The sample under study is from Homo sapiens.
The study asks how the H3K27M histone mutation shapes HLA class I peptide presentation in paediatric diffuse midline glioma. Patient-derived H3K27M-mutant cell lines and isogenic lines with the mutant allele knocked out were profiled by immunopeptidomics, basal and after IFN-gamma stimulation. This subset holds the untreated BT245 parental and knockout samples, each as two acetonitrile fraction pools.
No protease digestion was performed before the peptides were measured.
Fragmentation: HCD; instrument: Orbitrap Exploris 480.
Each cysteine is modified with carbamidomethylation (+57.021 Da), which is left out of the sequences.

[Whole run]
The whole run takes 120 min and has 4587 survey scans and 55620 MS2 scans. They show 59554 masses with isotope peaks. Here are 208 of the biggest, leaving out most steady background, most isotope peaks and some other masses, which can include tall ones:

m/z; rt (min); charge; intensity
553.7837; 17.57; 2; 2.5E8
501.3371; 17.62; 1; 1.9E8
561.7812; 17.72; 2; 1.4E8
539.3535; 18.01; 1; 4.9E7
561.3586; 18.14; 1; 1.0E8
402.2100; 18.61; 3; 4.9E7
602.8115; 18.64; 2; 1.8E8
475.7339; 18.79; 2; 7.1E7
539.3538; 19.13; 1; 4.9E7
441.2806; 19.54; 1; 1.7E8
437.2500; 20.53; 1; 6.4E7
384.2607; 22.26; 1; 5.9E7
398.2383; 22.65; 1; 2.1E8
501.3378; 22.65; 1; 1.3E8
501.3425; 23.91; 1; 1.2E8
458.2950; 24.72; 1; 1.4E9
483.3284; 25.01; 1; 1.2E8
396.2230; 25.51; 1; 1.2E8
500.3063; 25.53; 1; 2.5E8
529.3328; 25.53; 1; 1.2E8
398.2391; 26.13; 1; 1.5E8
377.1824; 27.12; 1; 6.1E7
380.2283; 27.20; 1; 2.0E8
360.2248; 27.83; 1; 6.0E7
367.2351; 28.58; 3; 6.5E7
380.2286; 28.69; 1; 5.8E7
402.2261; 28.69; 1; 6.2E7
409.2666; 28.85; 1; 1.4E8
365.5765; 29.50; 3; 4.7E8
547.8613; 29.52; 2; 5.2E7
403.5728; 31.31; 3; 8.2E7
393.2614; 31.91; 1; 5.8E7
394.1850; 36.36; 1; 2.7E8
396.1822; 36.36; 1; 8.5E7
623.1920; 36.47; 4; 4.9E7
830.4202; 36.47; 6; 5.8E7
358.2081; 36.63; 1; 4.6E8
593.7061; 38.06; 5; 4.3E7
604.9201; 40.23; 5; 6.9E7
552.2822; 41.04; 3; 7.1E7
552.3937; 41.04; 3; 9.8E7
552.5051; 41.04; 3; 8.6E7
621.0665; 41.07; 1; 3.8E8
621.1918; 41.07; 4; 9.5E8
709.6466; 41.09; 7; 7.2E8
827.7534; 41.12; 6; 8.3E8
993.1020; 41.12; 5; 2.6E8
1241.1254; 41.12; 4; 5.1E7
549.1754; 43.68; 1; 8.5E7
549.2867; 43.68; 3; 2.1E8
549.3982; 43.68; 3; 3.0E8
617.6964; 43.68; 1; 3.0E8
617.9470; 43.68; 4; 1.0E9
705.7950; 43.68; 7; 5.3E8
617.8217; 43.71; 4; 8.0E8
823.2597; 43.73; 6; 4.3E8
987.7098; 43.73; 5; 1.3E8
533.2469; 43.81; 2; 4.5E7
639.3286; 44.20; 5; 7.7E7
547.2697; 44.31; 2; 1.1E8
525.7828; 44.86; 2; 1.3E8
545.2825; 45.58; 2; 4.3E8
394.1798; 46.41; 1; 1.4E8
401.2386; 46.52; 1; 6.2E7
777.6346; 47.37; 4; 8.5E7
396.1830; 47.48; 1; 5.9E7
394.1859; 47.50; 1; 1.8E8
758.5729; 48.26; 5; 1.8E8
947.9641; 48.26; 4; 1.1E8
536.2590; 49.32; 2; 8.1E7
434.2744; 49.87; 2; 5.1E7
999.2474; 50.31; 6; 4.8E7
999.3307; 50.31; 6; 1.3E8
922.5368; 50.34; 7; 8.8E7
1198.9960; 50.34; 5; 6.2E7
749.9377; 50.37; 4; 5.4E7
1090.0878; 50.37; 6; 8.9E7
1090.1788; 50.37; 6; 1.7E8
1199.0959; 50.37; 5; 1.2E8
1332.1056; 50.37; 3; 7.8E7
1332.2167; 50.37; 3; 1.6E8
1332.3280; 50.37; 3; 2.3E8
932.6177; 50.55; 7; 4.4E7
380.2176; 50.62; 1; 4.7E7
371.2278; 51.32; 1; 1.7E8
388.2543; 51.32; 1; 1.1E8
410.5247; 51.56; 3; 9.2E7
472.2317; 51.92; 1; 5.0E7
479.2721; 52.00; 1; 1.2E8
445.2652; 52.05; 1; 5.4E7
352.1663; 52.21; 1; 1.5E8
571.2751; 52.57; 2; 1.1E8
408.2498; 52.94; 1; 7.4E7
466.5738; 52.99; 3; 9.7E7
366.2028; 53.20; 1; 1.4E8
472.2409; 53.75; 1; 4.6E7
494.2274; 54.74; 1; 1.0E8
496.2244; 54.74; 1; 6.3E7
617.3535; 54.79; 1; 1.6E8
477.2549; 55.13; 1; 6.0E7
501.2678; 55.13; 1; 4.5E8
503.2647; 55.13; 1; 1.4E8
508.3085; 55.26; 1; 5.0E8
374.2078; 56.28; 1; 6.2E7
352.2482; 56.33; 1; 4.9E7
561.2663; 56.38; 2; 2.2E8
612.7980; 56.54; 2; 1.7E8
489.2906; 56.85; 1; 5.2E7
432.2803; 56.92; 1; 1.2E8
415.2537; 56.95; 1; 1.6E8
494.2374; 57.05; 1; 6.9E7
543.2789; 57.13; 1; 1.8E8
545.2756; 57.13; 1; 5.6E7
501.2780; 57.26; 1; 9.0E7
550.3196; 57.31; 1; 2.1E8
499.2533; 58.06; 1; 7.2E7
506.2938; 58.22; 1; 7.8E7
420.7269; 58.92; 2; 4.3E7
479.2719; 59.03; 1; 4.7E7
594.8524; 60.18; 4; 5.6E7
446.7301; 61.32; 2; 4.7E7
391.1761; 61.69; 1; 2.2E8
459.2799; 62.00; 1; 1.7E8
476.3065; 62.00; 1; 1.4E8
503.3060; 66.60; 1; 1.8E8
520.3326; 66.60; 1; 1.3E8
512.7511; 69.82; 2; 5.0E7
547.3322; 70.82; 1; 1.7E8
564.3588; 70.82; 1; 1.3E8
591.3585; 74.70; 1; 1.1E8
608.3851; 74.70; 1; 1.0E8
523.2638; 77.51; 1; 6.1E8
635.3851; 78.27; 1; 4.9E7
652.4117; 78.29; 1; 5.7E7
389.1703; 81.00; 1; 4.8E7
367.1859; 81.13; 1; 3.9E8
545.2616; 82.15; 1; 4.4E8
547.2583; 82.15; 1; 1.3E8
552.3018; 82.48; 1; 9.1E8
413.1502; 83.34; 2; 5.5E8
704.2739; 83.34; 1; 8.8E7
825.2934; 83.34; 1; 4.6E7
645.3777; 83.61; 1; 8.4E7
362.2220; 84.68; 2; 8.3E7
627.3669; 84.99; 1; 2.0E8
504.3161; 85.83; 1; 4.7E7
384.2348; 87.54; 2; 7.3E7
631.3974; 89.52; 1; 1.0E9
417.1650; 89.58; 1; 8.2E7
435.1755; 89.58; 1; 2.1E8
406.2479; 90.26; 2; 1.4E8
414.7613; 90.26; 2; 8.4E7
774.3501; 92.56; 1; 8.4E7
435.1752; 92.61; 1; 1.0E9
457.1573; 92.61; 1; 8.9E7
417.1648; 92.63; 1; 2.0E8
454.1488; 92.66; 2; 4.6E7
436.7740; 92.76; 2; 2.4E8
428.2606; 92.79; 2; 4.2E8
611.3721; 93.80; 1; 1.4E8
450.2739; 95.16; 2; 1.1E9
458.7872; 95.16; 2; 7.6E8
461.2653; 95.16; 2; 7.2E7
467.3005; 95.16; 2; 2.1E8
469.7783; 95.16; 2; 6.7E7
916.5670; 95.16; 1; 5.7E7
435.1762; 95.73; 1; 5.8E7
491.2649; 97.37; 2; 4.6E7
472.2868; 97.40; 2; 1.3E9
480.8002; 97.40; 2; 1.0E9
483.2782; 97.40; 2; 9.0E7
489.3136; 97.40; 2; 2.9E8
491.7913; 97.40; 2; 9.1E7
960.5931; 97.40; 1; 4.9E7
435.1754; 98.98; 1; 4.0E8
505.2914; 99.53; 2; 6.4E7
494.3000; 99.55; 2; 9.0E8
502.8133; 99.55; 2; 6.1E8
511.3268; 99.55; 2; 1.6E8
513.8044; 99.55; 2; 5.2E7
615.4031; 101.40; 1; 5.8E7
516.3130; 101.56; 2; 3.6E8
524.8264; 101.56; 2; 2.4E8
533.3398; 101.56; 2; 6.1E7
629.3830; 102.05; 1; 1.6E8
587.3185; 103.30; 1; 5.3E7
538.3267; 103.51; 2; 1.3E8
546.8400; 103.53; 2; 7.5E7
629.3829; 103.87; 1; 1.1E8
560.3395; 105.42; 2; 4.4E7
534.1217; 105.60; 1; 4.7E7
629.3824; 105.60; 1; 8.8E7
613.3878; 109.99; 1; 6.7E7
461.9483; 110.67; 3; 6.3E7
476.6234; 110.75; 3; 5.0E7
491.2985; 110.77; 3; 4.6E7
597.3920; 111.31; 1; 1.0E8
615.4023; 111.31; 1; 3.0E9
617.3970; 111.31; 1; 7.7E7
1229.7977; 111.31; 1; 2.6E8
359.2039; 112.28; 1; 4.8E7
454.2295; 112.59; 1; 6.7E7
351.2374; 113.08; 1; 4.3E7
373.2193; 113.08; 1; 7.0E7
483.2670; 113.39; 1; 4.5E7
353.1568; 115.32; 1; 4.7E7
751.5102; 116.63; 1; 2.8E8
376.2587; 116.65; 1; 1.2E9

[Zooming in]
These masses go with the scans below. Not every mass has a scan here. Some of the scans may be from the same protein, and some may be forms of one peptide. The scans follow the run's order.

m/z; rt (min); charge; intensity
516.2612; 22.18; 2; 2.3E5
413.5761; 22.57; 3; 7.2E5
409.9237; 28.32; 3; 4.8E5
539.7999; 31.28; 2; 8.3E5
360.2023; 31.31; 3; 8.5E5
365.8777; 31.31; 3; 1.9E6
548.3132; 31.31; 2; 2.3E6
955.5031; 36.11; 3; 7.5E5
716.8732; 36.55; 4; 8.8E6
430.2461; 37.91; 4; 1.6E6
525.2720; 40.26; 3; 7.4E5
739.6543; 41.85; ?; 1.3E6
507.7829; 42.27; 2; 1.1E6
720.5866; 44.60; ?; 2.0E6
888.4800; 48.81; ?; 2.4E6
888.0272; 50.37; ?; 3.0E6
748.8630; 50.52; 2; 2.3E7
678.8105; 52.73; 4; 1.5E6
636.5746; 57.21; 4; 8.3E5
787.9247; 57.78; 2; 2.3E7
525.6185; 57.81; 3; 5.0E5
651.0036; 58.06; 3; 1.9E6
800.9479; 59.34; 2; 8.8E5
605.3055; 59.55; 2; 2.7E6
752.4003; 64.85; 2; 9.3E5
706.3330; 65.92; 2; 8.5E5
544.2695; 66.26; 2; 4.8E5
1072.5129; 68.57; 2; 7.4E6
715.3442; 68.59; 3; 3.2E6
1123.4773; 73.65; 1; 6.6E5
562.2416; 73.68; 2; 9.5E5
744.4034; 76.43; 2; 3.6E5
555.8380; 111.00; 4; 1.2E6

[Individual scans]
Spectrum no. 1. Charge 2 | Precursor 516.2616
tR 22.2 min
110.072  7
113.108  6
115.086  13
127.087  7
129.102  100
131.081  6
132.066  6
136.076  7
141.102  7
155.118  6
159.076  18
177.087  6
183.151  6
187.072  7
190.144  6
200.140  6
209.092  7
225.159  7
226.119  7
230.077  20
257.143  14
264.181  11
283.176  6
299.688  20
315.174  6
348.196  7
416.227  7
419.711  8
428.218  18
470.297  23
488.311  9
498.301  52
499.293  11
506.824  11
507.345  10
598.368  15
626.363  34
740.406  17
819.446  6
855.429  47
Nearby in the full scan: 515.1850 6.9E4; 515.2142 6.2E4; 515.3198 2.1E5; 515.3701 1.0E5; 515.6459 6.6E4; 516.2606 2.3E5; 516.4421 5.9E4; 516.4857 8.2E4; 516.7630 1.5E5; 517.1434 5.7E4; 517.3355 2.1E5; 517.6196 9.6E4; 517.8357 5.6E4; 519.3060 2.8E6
Annotation: 855.429 is b8, 626.363 is b6, 428.218 is b8 2+, 159.076 is b2, 740.406 is b7, 598.368 is a6, 257.143 is b5 2+, 419.711 is b8-NH3 2+, 416.227 is b4, 177.087 is y2, 131.081 is a2, 315.174 is b3
Assignment: GTRTPINDAS
P(correct): 0.99
Source protein: Solute carrier family 35 member F6 (SLC35F6, Q8N357)

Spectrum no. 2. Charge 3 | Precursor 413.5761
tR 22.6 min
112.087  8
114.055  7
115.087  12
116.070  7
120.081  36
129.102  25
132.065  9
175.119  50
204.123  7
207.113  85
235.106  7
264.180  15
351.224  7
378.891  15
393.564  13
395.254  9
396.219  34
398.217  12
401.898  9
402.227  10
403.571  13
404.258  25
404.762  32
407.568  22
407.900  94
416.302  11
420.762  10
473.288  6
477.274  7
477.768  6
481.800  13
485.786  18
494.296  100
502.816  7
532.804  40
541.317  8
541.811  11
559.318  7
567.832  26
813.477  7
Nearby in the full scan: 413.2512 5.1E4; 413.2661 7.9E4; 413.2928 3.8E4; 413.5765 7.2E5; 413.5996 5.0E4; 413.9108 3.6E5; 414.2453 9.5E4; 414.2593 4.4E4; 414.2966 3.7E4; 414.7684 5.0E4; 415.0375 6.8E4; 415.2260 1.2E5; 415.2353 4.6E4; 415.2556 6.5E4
Annotation: 494.296 is y7-NH3 2+, 407.900 is precursor-NH3 3+, 207.113 is a2, 175.119 is y1, 532.804 is b8 2+, 120.081 is imm(F), 567.832 is y8-NH3 2+, 407.568 is precursor-H2O 3+, 416.302 is y3, 420.762 is y6-NH3 2+, 112.087 is imm(R-NH3), 351.224 is y5 2+, 235.106 is b2, 502.816 is y7 2+
Assignment: SFFRREIKR
P(correct): 0.95
Source protein: Protein mono-ADP-ribosyltransferase TIPARP (TIPARP, Q7Z3E1)

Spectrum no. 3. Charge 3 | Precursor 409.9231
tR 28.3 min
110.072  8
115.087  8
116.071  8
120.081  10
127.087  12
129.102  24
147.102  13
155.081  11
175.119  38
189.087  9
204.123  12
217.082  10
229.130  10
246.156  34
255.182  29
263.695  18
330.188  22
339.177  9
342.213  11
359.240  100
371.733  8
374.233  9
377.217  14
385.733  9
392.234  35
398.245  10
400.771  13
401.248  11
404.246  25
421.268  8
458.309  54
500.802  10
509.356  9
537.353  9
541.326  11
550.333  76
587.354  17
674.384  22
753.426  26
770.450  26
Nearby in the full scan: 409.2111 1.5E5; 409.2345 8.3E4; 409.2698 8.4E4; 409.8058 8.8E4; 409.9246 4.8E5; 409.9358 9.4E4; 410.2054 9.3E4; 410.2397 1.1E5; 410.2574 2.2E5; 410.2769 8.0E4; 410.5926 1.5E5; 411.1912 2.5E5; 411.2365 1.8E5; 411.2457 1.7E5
Annotation: 359.240 is y3, 550.333 is y10 2+, 458.309 is y4, 175.119 is y1, 246.156 is y2, 770.450 is b7, 753.426 is b7-NH3, 404.246 is precursor-NH3 3+, 674.384 is y6, 587.354 is y5, 377.217 is b7-NH3 2+, 541.326 is y10-H2O 2+, 342.213 is y3-NH3, 500.802 is y9 2+, 229.130 is y2-NH3, 217.082 is int SE, 385.733 is b7 2+, 537.353 is b5-NH3, 189.087 is int SE-CO
Assignment: KVRGISEVLAR
P(correct): 0.99
Source protein: Mitofusin-2 (MFN2, O95140)

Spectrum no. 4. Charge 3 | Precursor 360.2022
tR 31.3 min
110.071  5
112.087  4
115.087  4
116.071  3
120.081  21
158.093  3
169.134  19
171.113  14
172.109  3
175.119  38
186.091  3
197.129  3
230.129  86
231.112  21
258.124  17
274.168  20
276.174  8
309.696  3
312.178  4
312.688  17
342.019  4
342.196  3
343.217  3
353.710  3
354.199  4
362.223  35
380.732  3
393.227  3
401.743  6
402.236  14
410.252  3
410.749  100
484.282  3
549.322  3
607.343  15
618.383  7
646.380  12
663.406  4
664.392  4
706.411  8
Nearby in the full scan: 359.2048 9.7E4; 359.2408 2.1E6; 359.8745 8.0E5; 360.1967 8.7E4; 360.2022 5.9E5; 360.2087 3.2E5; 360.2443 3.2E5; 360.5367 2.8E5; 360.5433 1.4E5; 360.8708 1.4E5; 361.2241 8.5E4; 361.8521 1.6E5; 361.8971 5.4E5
Annotation: 410.749 is y7 2+, 175.119 is y1, 362.223 is y6 2+, 120.081 is imm(F), 231.112 is a2, 274.168 is y7 3+, 169.134 is int PV-CO, 312.688 is y5 2+, 607.343 is y5-NH3, 402.236 is y7-NH3 2+, 646.380 is int PVGRVH, 706.411 is y6-NH3, 110.071 is imm(H), 312.178 is y2, 112.087 is imm(R-NH3), 354.199 is precursor-H2O 3+, 197.129 is int PV, 410.252 is int PVGR, 484.282 is y8 2+, 353.710 is y6-NH3 2+, 158.093 is y1-NH3
Assignment: [-17.0265]-QFPVGRVHR
P(correct): 0.99
Source protein: Histone H2A type 1-B/E (H2AC4, P04908) (or a close relative)

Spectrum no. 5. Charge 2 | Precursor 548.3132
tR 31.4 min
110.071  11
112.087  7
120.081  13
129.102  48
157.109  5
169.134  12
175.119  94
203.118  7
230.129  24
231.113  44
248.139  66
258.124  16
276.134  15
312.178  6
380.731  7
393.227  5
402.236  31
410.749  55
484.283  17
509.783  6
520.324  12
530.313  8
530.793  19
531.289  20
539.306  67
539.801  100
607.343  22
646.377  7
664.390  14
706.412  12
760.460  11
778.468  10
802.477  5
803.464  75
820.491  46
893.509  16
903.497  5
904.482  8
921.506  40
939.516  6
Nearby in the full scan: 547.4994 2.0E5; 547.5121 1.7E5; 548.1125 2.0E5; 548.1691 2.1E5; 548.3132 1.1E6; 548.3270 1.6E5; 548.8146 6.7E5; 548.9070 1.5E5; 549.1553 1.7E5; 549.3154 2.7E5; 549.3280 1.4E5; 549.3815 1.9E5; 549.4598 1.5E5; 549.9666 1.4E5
Against scan 4, the neutral mass is about 17.03 Da heavier. The peaks in common include scan 4's y1, y2, y7 2+ and y8 2+.
Annotation: 539.801 is precursor-NH3 2+, 175.119 is y1, 803.464 is y7-NH3, 539.306 is precursor-H2O 2+, 248.139 is a2, 410.749 is y7 2+, 820.491 is y7, 921.506 is b8, 402.236 is y7-NH3 2+, 607.343 is y5-NH3, 484.283 is y8 2+, 258.124 is b2-H2O, 893.509 is a8, 276.134 is b2, 120.081 is imm(F), 706.412 is y6-NH3, 110.071 is imm(H), 904.482 is b8-NH3, 646.377 is int PVGRVH, 112.087 is imm(R-NH3), 312.178 is y2, 903.497 is b8-H2O, 157.109 is y1-H2O
Assignment: QFPVGRVHR
P(correct): 0.99
Source protein: Histone H2A type 1-B/E (H2AC4, P04908) (or a close relative)

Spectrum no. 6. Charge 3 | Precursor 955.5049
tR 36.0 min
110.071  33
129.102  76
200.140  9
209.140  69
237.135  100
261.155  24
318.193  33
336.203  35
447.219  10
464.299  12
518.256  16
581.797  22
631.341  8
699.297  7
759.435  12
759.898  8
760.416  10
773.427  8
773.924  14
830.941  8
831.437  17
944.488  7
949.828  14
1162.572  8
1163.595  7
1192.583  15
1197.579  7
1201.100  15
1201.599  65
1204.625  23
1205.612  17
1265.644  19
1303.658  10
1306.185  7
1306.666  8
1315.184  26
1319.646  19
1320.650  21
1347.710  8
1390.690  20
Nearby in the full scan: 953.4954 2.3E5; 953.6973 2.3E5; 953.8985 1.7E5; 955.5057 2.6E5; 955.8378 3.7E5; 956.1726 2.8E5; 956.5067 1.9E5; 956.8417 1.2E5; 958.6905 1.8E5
Annotation: 1201.599 is b10-NH3, 110.071 is imm(H), 581.797 is y10 2+, 1390.690 is y12, 949.828 is precursor-NH3 3+, 759.898 is y13 2+, 1162.572 is y10
Assignment: THYKAQKTM[+15.9949]IQKDLDKEFDRKGPA
P(correct): 0.60
Source protein: Probable helicase senataxin (SETX, Q7Z333), if the peptide is right

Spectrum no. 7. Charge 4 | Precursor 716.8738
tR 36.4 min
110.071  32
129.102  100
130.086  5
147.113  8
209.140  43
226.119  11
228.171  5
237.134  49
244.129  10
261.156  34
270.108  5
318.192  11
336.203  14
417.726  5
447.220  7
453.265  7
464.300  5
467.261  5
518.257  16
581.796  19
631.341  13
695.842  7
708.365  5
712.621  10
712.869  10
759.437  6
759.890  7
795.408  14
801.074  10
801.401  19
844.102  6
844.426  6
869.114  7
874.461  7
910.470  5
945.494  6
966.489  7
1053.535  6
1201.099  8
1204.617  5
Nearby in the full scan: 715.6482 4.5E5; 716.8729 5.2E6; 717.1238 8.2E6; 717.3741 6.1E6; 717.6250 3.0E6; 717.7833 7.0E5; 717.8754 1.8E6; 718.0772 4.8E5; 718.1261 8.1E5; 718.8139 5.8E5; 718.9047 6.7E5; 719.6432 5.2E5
Annotation: 110.071 is imm(H), 581.796 is y10 2+, 795.408 is b13 2+, 226.119 is y3-H2O, 244.129 is y3, 712.869 is precursor-NH3 4+ M+1, 712.621 is precursor-NH3 4+, 874.461 is b21 3+, 759.890 is y13 2+, 695.842 is y12 2+
Assignment: THYKAQKTM[+15.9949]IQKDLDKEFDRKGPA
P(correct): 0.60
Alternatives: CSLPGSFREKLAYAIAPEKDRELVD, probability 0.10
Different peptides fit this precursor.
Source protein: Probable helicase senataxin (SETX, Q7Z333), if the peptide is right

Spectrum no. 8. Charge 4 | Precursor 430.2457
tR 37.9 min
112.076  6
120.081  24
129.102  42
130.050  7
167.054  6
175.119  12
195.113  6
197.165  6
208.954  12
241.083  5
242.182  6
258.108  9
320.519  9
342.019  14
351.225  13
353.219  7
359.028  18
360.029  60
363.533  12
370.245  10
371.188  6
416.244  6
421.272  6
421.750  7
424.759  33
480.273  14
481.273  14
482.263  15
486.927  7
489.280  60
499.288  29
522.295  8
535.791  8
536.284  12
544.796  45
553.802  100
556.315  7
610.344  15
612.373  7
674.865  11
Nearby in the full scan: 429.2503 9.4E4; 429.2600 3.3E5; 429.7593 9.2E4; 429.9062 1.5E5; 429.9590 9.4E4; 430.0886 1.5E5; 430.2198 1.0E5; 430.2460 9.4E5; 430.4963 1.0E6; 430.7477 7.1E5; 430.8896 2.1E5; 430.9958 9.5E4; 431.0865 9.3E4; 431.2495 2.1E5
Annotation: 553.802 is y8 2+, 489.280 is y7 2+, 544.796 is y8-H2O 2+, 424.759 is y6 2+, 499.288 is b4, 120.081 is imm(F), 610.344 is y9 2+, 482.263 is b4-NH3, 481.273 is b4-H2O, 480.273 is y7-H2O 2+, 351.225 is y5 2+, 175.119 is y1, 674.865 is y10 2+, 370.245 is b3, 258.108 is int QE, 612.373 is b5, 353.219 is b3-NH3, 556.315 is y4-NH3, 416.244 is y6-NH3 2+
Assignment: KLQEIEEFKERLR
P(correct): 0.99
Source protein: Protein PET100 homolog, mitochondrial (PET100, P0DJ07)

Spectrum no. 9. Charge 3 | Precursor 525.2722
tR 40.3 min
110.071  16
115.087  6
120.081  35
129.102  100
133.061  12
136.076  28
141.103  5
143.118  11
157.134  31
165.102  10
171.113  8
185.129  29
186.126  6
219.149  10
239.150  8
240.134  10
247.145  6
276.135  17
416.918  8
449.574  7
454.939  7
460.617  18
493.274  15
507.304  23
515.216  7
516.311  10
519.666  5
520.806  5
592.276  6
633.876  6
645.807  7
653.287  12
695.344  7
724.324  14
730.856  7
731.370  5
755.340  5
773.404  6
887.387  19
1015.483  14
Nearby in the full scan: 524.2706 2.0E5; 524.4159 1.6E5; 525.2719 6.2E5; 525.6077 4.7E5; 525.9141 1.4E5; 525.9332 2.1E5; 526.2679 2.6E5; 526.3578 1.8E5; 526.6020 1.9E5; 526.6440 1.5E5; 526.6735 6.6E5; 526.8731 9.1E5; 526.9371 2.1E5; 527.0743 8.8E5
Annotation: 120.081 is imm(F), 157.134 is a2, 185.129 is b2, 136.076 is imm(Y), 887.387 is y8, 724.324 is y7, 1015.483 is y9, 133.061 is y1, 653.287 is y6, 730.856 is y13 2+, 645.807 is y11 2+, 695.344 is y12 2+
Assignment: IAVFQKYAGKDGYN
P(correct): 0.99
Source protein: Protein S100-A11 (S100A11, P31949)

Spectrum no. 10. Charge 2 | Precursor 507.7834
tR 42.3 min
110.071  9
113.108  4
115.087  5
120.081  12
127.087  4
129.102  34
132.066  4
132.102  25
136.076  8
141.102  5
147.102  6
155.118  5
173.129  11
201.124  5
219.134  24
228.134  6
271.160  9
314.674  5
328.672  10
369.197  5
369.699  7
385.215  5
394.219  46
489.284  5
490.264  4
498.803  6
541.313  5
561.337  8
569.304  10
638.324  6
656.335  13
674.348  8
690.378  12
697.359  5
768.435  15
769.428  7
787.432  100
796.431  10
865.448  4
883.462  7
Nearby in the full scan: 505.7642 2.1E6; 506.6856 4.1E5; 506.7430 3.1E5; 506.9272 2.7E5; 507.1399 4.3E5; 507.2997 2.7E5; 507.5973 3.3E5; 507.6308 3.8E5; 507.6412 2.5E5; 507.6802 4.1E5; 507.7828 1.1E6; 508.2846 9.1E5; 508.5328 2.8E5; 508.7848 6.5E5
Annotation: 787.432 is y7, 394.219 is y7 2+, 132.102 is y1, 219.134 is y2, 768.435 is a8, 656.335 is int PERSVS, 690.378 is y6, 569.304 is int PERSV, 796.431 is b8, 561.337 is y5, 769.428 is y7-H2O, 883.462 is b9, 228.134 is b3, 697.359 is b7, 201.124 is y2-H2O, 385.215 is y7-H2O 2+, 865.448 is b9-H2O
Assignment: GGLPERSVSL
P(correct): 0.95
Source protein: Far upstream element-binding protein 2 (KHSRP, Q92945)

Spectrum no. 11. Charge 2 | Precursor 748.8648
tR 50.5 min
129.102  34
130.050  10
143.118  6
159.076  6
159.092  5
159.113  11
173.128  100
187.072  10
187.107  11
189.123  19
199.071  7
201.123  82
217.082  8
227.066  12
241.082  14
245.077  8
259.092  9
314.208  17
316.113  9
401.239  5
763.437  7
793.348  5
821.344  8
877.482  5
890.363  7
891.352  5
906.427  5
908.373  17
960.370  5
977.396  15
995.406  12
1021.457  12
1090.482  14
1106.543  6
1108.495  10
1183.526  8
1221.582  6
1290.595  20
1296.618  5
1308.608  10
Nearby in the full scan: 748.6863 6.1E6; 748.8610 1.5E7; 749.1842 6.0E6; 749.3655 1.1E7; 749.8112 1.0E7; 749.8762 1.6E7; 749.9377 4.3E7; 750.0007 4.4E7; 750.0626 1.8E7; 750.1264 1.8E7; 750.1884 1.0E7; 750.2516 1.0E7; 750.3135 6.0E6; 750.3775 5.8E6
Annotation: 173.128 is a2, 201.123 is b2, 1290.595 is b12-H2O, 189.123 is y2, 314.208 is b3, 159.113 is int SV-CO, 187.107 is int SV, 1308.608 is b12, 1183.526 is y11, 763.437 is b7, 1221.582 is b11, 1106.543 is b10, 877.482 is b8, 401.239 is b4, 1296.618 is y12
Assignment: SLLSSKFNNDDSVA
P(correct): 0.99
Source protein: V-type proton ATPase 116 kDa subunit a 2 (ATP6V0A2, Q9Y487)

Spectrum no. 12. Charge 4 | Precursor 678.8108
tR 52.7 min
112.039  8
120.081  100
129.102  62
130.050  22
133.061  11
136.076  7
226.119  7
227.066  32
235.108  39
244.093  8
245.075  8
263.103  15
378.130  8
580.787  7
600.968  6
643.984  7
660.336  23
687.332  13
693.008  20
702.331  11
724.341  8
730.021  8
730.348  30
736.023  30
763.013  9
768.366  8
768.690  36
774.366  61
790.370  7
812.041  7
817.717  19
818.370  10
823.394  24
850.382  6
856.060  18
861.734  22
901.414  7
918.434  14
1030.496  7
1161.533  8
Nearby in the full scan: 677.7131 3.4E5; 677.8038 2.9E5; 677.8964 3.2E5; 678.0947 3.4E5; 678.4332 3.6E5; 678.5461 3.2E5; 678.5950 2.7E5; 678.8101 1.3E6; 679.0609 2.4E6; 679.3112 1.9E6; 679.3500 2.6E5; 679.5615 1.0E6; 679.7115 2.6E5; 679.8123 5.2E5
Annotation: 120.081 is imm(F), 774.366 is y18 3+, 235.108 is int DF-CO, 227.066 is b2-H2O, 736.023 is y17 3+, 823.394 is y19 3+, 130.050 is b1, 861.734 is y20 3+, 693.008 is y16 3+, 817.717 is b19 3+, 263.103 is int DF, 918.434 is y7, 133.061 is y1, 702.331 is y11 2+, 245.075 is b2, 378.130 is int DFD, 244.093 is y2-H2O, 643.984 is y15 3+, 1030.496 is y16-NH3 2+, 790.370 is y6, 580.787 is y9 2+, 600.968 is y14 3+
Assignment: [+42.0106]-SDFDEFERQLNENKQERDKEN
P(correct): 0.99
Source protein: Splicing factor U2AF 65 kDa subunit (U2AF2, P26368)

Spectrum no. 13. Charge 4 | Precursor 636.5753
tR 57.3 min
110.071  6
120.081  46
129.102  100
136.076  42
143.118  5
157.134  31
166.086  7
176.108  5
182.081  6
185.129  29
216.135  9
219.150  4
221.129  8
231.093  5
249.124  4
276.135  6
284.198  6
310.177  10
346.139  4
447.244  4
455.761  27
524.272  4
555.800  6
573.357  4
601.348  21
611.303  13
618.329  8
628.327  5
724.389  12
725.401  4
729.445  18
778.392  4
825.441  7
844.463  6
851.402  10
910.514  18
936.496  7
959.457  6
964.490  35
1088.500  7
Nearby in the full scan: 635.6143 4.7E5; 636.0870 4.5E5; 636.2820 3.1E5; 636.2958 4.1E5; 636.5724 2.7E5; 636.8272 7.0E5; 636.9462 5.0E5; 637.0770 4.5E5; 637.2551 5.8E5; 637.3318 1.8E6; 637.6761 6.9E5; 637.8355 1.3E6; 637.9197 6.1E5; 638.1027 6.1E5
Annotation: 120.081 is imm(F), 136.076 is imm(Y), 157.134 is a2, 185.129 is b2, 611.303 is y5, 724.389 is y6, 166.086 is y1, 825.441 is y7, 284.198 is b3, 524.272 is y4
Assignment: IAVFQKYAGKDGYNYTLSKTEF
P(correct): 0.90
Source protein: Protein S100-A11 (S100A11, P31949)

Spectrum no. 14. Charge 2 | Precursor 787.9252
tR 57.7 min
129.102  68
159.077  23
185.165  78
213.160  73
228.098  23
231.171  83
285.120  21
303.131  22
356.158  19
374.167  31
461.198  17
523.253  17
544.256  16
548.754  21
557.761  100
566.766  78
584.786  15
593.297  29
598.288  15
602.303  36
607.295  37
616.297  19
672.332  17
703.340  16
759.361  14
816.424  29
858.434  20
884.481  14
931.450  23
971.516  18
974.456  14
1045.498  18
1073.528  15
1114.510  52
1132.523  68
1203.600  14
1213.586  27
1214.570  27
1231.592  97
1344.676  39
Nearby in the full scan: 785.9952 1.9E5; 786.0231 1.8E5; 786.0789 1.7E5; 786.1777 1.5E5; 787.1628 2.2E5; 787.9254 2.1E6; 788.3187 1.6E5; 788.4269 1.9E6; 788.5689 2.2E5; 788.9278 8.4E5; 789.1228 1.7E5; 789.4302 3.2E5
Annotation: 557.761 is b13-H2O 2+, 1231.592 is b14, 231.171 is y2, 566.766 is b13 2+, 213.160 is y2-H2O, 1132.523 is b13, 1114.510 is b13-H2O, 1344.676 is b15, 607.295 is b14-H2O 2+, 374.167 is b5, 816.424 is b10, 1214.570 is b14-NH3, 1213.586 is b14-H2O, 931.450 is b11, 159.077 is b2, 228.098 is b3-H2O, 303.131 is b4, 285.120 is b4-H2O, 356.158 is b5-H2O, 616.297 is b14 2+, 1045.498 is b12, 523.253 is b12 2+, 461.198 is b6, 703.340 is b9, 1203.600 is a14
Assignment: ASSGASGGKIDNSVLVL
P(correct): 0.99
Source protein: Apoptosis-inducing factor 1, mitochondrial (AIFM1, O95831)

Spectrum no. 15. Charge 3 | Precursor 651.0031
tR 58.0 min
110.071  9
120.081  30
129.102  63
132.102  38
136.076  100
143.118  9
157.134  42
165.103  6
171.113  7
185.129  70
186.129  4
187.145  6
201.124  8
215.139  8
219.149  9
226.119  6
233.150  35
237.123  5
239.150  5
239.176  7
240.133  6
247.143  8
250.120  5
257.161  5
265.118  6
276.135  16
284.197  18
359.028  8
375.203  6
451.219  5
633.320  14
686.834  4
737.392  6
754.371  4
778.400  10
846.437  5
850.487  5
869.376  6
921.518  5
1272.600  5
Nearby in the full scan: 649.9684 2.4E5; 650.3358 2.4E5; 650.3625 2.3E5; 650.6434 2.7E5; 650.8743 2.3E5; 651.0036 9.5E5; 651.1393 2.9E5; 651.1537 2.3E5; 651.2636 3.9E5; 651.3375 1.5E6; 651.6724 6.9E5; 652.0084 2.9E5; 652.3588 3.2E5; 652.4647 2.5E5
Compared with scan 13, the neutral mass is about 592.28 Da lighter. Shared peaks include scan 13's b2 and b3. Moved by the same mass: scan 13's y6 to 132.102 (y1 here), y7 to 233.150 (y2 here).
Annotation: 136.076 is imm(Y), 185.129 is b2, 157.134 is a2, 132.102 is y1, 233.150 is y2, 120.081 is imm(F), 284.197 is b3, 276.135 is int FQ, 778.400 is b14 2+, 143.118 is int AV-CO, 219.149 is int VF-CO, 215.139 is y2-H2O, 247.143 is int VF, 171.113 is int AV, 265.118 is int YT, 375.203 is int VFQ, 921.518 is b8, 850.487 is b7, 257.161 is int QK, 237.123 is int YT-CO
Assignment: IAVFQKYAGKDGYNYTL
P(correct): 0.90
Source protein: Protein S100-A11 (S100A11, P31949)

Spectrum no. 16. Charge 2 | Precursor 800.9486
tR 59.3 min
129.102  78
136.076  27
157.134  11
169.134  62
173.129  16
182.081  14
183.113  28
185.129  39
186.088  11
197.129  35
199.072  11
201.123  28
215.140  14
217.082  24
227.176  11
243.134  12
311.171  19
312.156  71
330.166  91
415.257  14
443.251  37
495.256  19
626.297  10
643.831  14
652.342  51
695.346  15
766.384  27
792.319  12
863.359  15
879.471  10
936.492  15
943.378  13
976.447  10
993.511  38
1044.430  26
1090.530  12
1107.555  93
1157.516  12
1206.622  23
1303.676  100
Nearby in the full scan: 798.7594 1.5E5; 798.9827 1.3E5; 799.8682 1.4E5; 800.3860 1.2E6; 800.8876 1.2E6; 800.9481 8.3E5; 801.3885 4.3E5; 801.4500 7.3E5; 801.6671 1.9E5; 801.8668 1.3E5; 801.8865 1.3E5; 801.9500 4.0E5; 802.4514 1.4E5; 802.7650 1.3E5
Annotation: 1303.676 is y13, 1107.555 is y11, 169.134 is int PV-CO, 652.342 is y13 2+, 185.129 is b2, 993.511 is y10, 197.129 is int PV, 136.076 is imm(Y), 766.384 is y7, 1206.622 is y12, 311.171 is int PVN, 936.492 is y9, 695.346 is y6, 643.831 is y13-NH3 2+, 1090.530 is y11-NH3, 157.134 is a2, 879.471 is y8
Assignment: LAIPVNGGLAARYQSA
P(correct): 0.99
Source protein: Transmembrane protein 126A (TMEM126A, Q9H061)
Looks chimeric with: ISELLTSDDMKNAY (2+, m/z 800.39): 182.081 is y1, 201.123 is b2, 330.166 is b3, 443.251 is b4, 495.256 is y4, 626.297 is y5, 943.378 is y8, 1044.430 is y9, 1157.516 is y10

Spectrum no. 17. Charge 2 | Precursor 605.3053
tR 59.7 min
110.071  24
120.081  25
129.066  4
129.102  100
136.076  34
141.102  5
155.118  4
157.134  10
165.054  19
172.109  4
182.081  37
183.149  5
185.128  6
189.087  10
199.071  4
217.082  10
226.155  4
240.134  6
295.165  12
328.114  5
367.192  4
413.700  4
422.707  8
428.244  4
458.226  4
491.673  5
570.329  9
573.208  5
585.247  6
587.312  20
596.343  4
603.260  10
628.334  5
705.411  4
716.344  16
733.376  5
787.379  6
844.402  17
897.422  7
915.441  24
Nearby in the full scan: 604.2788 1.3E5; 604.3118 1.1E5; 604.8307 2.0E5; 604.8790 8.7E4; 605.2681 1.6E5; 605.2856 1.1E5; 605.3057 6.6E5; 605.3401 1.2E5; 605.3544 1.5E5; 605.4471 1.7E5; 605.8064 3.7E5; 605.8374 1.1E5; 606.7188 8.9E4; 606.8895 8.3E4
Annotation: 182.081 is y1, 136.076 is imm(Y), 915.441 is b8, 844.402 is b7, 716.344 is b6, 295.165 is y2, 603.260 is b5, 189.087 is a2, 157.134 is int AL-CO, 217.082 is b2, 422.707 is b7 2+, 897.422 is b8-H2O, 585.247 is b5-H2O, 185.128 is int AL, 328.114 is b3-H2O, 199.071 is b2-H2O, 413.700 is b7-H2O 2+, 458.226 is b8 2+
Assignment: DTEKELQALY
P(correct): 0.99
Source protein: Eukaryotic translation initiation factor 4 gamma 3 (EIF4G3, O43432)

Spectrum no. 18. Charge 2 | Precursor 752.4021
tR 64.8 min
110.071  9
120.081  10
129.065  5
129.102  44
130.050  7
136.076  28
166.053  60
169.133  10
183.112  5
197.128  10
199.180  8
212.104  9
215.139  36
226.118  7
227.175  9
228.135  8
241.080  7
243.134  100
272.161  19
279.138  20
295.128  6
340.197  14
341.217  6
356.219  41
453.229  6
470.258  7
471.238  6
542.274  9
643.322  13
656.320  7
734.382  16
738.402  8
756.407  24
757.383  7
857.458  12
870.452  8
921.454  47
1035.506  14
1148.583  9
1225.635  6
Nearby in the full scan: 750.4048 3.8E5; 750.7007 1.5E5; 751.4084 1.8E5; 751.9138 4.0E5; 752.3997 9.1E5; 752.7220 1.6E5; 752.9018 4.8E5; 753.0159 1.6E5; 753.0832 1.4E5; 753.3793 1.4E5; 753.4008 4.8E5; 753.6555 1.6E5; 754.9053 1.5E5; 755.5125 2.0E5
Annotation: 243.134 is b2, 166.053 is y1, 921.454 is y8, 356.219 is b3, 215.139 is a2, 279.138 is y2, 1035.506 is y9, 340.197 is int PNK, 643.322 is int PNKMAT, 857.458 is y8-CH4SO, 227.175 is int IL, 1148.583 is y10, 542.274 is int PNKMA, 212.104 is int NP, 199.180 is int IL-CO, 228.135 is int LN, 341.217 is int ILN, 471.238 is int PNKM
Assignment: IEILNPNKMATLM[+15.9949]
P(correct): 0.99
Source protein: Lactoylglutathione lyase (GLO1, Q04760)

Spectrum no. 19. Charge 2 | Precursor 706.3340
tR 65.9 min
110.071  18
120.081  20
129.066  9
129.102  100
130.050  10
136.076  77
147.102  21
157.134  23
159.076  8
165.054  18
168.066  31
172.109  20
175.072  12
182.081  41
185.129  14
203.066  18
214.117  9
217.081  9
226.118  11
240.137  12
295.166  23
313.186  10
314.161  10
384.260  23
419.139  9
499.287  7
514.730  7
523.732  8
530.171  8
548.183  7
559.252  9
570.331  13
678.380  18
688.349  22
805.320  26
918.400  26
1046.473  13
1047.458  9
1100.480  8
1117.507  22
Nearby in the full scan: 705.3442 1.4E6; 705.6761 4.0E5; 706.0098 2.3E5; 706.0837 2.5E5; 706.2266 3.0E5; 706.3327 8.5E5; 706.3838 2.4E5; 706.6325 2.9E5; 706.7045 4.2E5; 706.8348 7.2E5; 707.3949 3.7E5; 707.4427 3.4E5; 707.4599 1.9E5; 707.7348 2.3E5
Against scan 17, this peptide measures about 202.06 Da heavier. The peaks in common include scan 17's y1 and y2. Moved by the same mass, divided by the ion's charge: scan 17's b2 to 419.139 (b4 here), b5 to 805.320 (b7 here), b6 to 918.400 (b8 here), b7 to 1046.473 (b9 here), b7 2+ to 523.732 (b9 2+ here).
Annotation: 136.076 is imm(Y), 182.081 is y1, 918.400 is b8, 805.320 is b7, 295.166 is y2, 157.134 is int AL-CO, 1117.507 is b10, 203.066 is b2, 185.129 is int AL, 1046.473 is b9, 175.072 is a2, 313.186 is int LQA, 559.252 is b10 2+, 217.081 is int DT, 419.139 is b4, 1100.480 is b10-NH3, 530.171 is b5-H2O, 523.732 is b9 2+, 514.730 is b9-H2O 2+, 548.183 is b5, 499.287 is int KELQ
Assignment: DSDTEKELQALY
P(correct): 0.99
Source protein: Eukaryotic translation initiation factor 4 gamma 3 (EIF4G3, O43432)

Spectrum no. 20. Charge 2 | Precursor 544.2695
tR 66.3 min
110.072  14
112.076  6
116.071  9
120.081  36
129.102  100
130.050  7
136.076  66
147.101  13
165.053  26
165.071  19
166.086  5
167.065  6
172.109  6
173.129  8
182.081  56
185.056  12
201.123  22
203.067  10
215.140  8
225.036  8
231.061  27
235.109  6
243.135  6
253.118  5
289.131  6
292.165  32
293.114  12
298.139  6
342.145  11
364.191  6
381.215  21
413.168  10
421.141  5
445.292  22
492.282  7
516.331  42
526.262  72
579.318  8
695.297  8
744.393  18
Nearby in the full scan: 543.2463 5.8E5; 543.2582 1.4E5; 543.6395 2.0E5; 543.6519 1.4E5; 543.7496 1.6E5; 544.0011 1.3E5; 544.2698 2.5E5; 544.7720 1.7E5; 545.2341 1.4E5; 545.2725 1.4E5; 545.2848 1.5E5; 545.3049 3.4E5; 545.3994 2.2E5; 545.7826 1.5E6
Annotation: 526.262 is y4-H2O, 136.076 is imm(Y), 120.081 is imm(F), 231.061 is b2, 381.215 is y3, 744.393 is y6, 203.067 is a2, 413.168 is b4-H2O, 492.282 is int SLYK, 235.109 is y2-H2O, 364.191 is y3-NH3, 166.086 is y1, 253.118 is y2
Assignment: DDISLYKSF
P(correct): 0.95
Source protein: V-type proton ATPase 16 kDa proteolipid subunit c (ATP6V0C, P27449)

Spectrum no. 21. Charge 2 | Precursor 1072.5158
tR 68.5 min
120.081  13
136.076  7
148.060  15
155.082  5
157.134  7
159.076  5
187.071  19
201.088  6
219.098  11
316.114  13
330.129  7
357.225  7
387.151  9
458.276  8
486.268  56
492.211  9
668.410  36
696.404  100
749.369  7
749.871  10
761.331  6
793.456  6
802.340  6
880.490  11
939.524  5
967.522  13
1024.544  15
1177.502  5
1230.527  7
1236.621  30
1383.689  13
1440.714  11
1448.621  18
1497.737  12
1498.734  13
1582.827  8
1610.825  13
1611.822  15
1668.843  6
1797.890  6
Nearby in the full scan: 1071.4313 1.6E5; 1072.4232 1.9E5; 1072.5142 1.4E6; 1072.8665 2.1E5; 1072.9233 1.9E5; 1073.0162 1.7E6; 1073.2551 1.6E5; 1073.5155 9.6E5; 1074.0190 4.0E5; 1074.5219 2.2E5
Annotation: 696.404 is b6, 486.268 is b4, 668.410 is a6, 1236.621 is b12, 187.071 is int GE, 1448.621 is y15, 148.060 is y1, 1024.544 is b10, 1611.822 is b16 M+1, 316.114 is int GEE, 1610.825 is b16, 1383.689 is b13, 967.522 is b9, 120.081 is imm(F), 1498.734 is b15 M+1, 1497.737 is b15, 1440.714 is b14, 219.098 is y2, 880.490 is b8, 749.871 is b15 2+ M+1, 387.151 is int GEEA, 1582.827 is a16, 458.276 is a4, 749.369 is b15 2+, 357.225 is b3, 330.129 is y3-H2O, 793.456 is b7, 761.331 is y8, 201.088 is y2-H2O, 155.082 is int GP, 1177.502 is y12, 159.076 is int GE-CO, 939.524 is a9
Assignment: RSLEPLPSSGPDFGGLGEEAE
P(correct): 0.99
Source protein: Sorting and assembly machinery component 50 homolog (SAMM50, Q9Y512)

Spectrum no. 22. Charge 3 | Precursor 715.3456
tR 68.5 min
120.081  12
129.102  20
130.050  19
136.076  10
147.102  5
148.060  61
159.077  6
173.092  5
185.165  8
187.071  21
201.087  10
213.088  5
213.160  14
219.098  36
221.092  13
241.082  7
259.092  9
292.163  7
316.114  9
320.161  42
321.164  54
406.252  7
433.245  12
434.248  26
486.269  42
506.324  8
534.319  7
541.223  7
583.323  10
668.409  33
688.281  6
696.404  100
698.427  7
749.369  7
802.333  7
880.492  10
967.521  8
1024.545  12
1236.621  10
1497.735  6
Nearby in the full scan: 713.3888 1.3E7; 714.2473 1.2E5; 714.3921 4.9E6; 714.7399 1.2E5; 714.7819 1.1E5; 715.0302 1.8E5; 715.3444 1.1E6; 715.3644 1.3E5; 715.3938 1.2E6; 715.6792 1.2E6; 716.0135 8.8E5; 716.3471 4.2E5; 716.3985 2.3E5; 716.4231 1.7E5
The same neutral mass as scan 21, at another charge and at about the same time. Shared peaks include that scan's b8, b9, b10, b12, b15, b15 2+, y1 and y2.
Annotation: 696.404 is b6, 148.060 is y1, 486.269 is b4, 219.098 is y2, 668.409 is a6, 187.071 is int GE, 130.050 is y1-H2O, 1024.545 is b10, 120.081 is imm(F), 1236.621 is b12, 201.087 is y2-H2O, 880.492 is b8, 583.323 is b5, 316.114 is int GEE, 259.092 is int EE, 967.521 is b9, 541.223 is int PSSGPD, 241.082 is int EE-H2O, 749.369 is b15 2+, 292.163 is b5 2+, 159.077 is int GE-CO, 1497.735 is b15, 213.088 is int PD
Assignment: RSLEPLPSSGPDFGGLGEEAE
P(correct): 0.99
Source protein: Sorting and assembly machinery component 50 homolog (SAMM50, Q9Y512)

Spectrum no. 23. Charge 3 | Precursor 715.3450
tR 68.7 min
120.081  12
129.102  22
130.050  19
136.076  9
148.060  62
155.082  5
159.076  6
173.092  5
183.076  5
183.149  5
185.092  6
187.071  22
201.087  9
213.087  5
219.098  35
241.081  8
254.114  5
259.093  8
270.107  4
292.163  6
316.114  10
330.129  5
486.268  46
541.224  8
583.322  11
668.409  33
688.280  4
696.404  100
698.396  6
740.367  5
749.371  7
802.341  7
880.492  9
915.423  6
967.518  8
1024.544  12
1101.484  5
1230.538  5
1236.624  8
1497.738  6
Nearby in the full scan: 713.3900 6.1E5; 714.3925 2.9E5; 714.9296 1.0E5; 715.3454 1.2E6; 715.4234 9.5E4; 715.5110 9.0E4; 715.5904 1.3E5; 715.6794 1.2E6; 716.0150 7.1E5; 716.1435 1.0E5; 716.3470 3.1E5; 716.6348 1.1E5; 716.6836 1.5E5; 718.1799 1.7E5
Same precursor as scan 22 and at about the same time. The peaks in common include scan 22's b8, b9, b10, b12, b15, b15 2+, y1 and y2.
Annotation: 696.404 is b6, 148.060 is y1, 486.268 is b4, 219.098 is y2, 668.409 is a6, 187.071 is int GE, 130.050 is y1-H2O, 1024.544 is b10, 120.081 is imm(F), 583.322 is b5, 316.114 is int GEE, 201.087 is y2-H2O, 880.492 is b8, 1236.624 is b12, 967.518 is b9, 541.224 is int PSSGPD, 259.093 is int EE, 241.081 is int EE-H2O, 749.371 is b15 2+, 159.076 is int GE-CO, 185.092 is int PS, 1497.738 is b15, 292.163 is b5 2+, 213.087 is int PD, 155.082 is int GP, 330.129 is y3-H2O, 740.367 is b15-H2O 2+, 270.107 is int GPD
Assignment: RSLEPLPSSGPDFGGLGEEAE
P(correct): 0.99
Source protein: Sorting and assembly machinery component 50 homolog (SAMM50, Q9Y512)

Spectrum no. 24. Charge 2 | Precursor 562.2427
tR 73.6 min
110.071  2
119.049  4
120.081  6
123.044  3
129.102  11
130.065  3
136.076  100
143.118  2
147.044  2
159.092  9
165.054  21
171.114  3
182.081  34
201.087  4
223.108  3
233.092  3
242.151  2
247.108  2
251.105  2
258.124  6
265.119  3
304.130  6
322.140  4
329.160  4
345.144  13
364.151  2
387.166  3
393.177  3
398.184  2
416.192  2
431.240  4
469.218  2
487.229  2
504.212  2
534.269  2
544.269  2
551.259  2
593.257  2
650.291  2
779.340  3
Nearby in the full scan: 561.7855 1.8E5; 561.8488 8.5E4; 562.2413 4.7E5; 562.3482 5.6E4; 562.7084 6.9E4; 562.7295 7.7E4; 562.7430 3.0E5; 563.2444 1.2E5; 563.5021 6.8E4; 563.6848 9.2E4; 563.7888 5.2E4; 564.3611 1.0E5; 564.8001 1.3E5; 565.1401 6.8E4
Annotation: 136.076 is imm(Y), 182.081 is y1, 345.144 is y2, 159.092 is imm(W), 304.130 is b3-H2O, 258.124 is int AW, 201.087 is int AE, 322.140 is b3, 329.160 is int AAW, 393.177 is b4, 233.092 is b2-H2O, 387.166 is int WAE, 779.340 is b7, 223.108 is a2, 251.105 is b2, 364.151 is int AEY, 650.291 is b6, 416.192 is int SAAW
Assignment: YSAAWAEYY
P(correct): 0.99
Source protein: Far upstream element-binding protein 2 (KHSRP, Q92945) (or a close relative)

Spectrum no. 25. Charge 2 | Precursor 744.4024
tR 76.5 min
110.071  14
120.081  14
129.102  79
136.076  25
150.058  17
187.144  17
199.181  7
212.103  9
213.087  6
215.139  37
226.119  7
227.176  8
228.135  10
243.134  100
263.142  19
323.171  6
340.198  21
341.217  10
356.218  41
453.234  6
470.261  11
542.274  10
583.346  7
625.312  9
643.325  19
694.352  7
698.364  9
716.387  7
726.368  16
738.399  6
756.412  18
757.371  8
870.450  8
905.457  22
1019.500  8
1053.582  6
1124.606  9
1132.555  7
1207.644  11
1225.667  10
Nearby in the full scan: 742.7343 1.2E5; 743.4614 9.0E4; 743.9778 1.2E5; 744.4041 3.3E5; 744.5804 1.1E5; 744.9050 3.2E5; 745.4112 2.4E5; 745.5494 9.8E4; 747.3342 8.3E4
Against scan 18, this peptide measures about 16.00 Da lighter. Shared peaks include that scan's b2 and b3. Shifted by that mass: that scan's y1 to 150.058, y2 to 263.142, y8 to 905.457, y9 to 1019.500.
Annotation: 243.134 is b2, 356.218 is b3, 215.139 is a2, 905.457 is y8, 340.198 is int PNK, 643.325 is int PNKMAT, 263.142 is y2, 150.058 is y1, 1207.644 is b11-H2O, 470.261 is int EILN, 341.217 is int ILN, 228.135 is int LN, 542.274 is int PNKMA, 1225.667 is b11, 1124.606 is b10, 212.103 is int NP, 227.176 is int IL, 1019.500 is y9, 583.346 is b5, 199.181 is int IL-CO, 453.234 is y8 2+, 1053.582 is b9
Assignment: IEILNPNKMATLM
P(correct): 0.99
Source protein: Lactoylglutathione lyase (GLO1, Q04760)

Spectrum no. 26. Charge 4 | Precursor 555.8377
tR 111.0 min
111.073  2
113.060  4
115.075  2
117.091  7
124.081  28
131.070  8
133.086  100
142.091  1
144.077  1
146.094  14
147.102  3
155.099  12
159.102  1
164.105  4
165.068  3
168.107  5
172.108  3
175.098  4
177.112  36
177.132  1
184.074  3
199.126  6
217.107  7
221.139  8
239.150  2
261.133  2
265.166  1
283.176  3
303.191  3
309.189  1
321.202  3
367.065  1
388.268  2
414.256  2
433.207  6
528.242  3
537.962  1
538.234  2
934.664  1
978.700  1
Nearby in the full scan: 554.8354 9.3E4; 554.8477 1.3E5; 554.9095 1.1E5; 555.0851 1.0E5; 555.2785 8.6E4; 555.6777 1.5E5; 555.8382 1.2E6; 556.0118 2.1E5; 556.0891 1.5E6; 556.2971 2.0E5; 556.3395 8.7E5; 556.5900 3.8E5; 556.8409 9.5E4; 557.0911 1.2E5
Annotation: none made
Assignment: unknown

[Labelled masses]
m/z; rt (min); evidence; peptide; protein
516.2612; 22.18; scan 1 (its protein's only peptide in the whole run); GTRTPINDAS; SLC35F6 (rests on one peptide)
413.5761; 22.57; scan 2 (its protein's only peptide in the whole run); SFFRREIKR; TIPARP (rests on one peptide)
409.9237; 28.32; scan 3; KVRGISEVLAR; MFN2
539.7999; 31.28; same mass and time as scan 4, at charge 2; [-17.0265]-QFPVGRVHR; H2AC4 (or a close relative)
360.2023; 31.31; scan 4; [-17.0265]-QFPVGRVHR; H2AC4 (or a close relative)
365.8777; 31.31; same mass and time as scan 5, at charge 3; QFPVGRVHR; H2AC4 (or a close relative)
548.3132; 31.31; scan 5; QFPVGRVHR; H2AC4 (or a close relative)
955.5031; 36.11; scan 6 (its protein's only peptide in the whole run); THYKAQKTM[+15.9949]IQKDLDKEFDRKGPA (uncertain); SETX, if the peptide is right (rests on one peptide)
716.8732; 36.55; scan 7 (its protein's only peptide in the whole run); THYKAQKTM[+15.9949]IQKDLDKEFDRKGPA (uncertain); SETX, if the peptide is right (rests on one peptide)
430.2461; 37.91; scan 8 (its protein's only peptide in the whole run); KLQEIEEFKERLR; PET100 (rests on one peptide)
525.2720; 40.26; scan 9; IAVFQKYAGKDGYN; S100A11
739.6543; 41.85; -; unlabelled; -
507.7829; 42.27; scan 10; GGLPERSVSL; KHSRP
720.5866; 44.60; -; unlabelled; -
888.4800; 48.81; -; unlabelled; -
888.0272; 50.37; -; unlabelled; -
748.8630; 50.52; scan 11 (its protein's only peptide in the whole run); SLLSSKFNNDDSVA; ATP6V0A2 (rests on one peptide)
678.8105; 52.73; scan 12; [+42.0106]-SDFDEFERQLNENKQERDKEN; U2AF2
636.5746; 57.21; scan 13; IAVFQKYAGKDGYNYTLSKTEF; S100A11
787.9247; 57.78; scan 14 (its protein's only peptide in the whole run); ASSGASGGKIDNSVLVL; AIFM1 (rests on one peptide)
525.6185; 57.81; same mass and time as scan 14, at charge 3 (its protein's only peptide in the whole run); ASSGASGGKIDNSVLVL; AIFM1 (rests on one peptide)
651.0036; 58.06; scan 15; IAVFQKYAGKDGYNYTL; S100A11
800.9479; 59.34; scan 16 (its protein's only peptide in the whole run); LAIPVNGGLAARYQSA; TMEM126A (rests on one peptide)
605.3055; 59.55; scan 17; DTEKELQALY; EIF4G3
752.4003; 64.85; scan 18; IEILNPNKMATLM[+15.9949]; GLO1
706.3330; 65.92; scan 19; DSDTEKELQALY; EIF4G3
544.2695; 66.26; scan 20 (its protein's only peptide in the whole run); DDISLYKSF; ATP6V0C (rests on one peptide)
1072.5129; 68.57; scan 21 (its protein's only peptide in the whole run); RSLEPLPSSGPDFGGLGEEAE; SAMM50 (rests on one peptide)
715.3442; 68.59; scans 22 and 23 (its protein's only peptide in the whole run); RSLEPLPSSGPDFGGLGEEAE; SAMM50 (rests on one peptide)
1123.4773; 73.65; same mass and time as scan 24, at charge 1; YSAAWAEYY; KHSRP (or a close relative)
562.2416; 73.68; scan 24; YSAAWAEYY; KHSRP (or a close relative)
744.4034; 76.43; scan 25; IEILNPNKMATLM; GLO1
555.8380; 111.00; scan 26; unlabelled; -

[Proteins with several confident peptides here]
- Scans 9, 13 and 15: 3 peptides of Protein S100-A11 (S100A11, P31949). These scans cover residues 18-39 of its 105 residues.
- Scans 10 and 24: 2 peptides of Far upstream element-binding protein 2 (KHSRP, Q92945). These scans cover residues 185-194 and 674-682 of its 711 residues. 1 of the peptides could also come from a close relative.
- Scans 17 and 19: 2 peptides of Eukaryotic translation initiation factor 4 gamma 3 (EIF4G3, O43432). These scans cover residues 1501-1512 of its 1585 residues.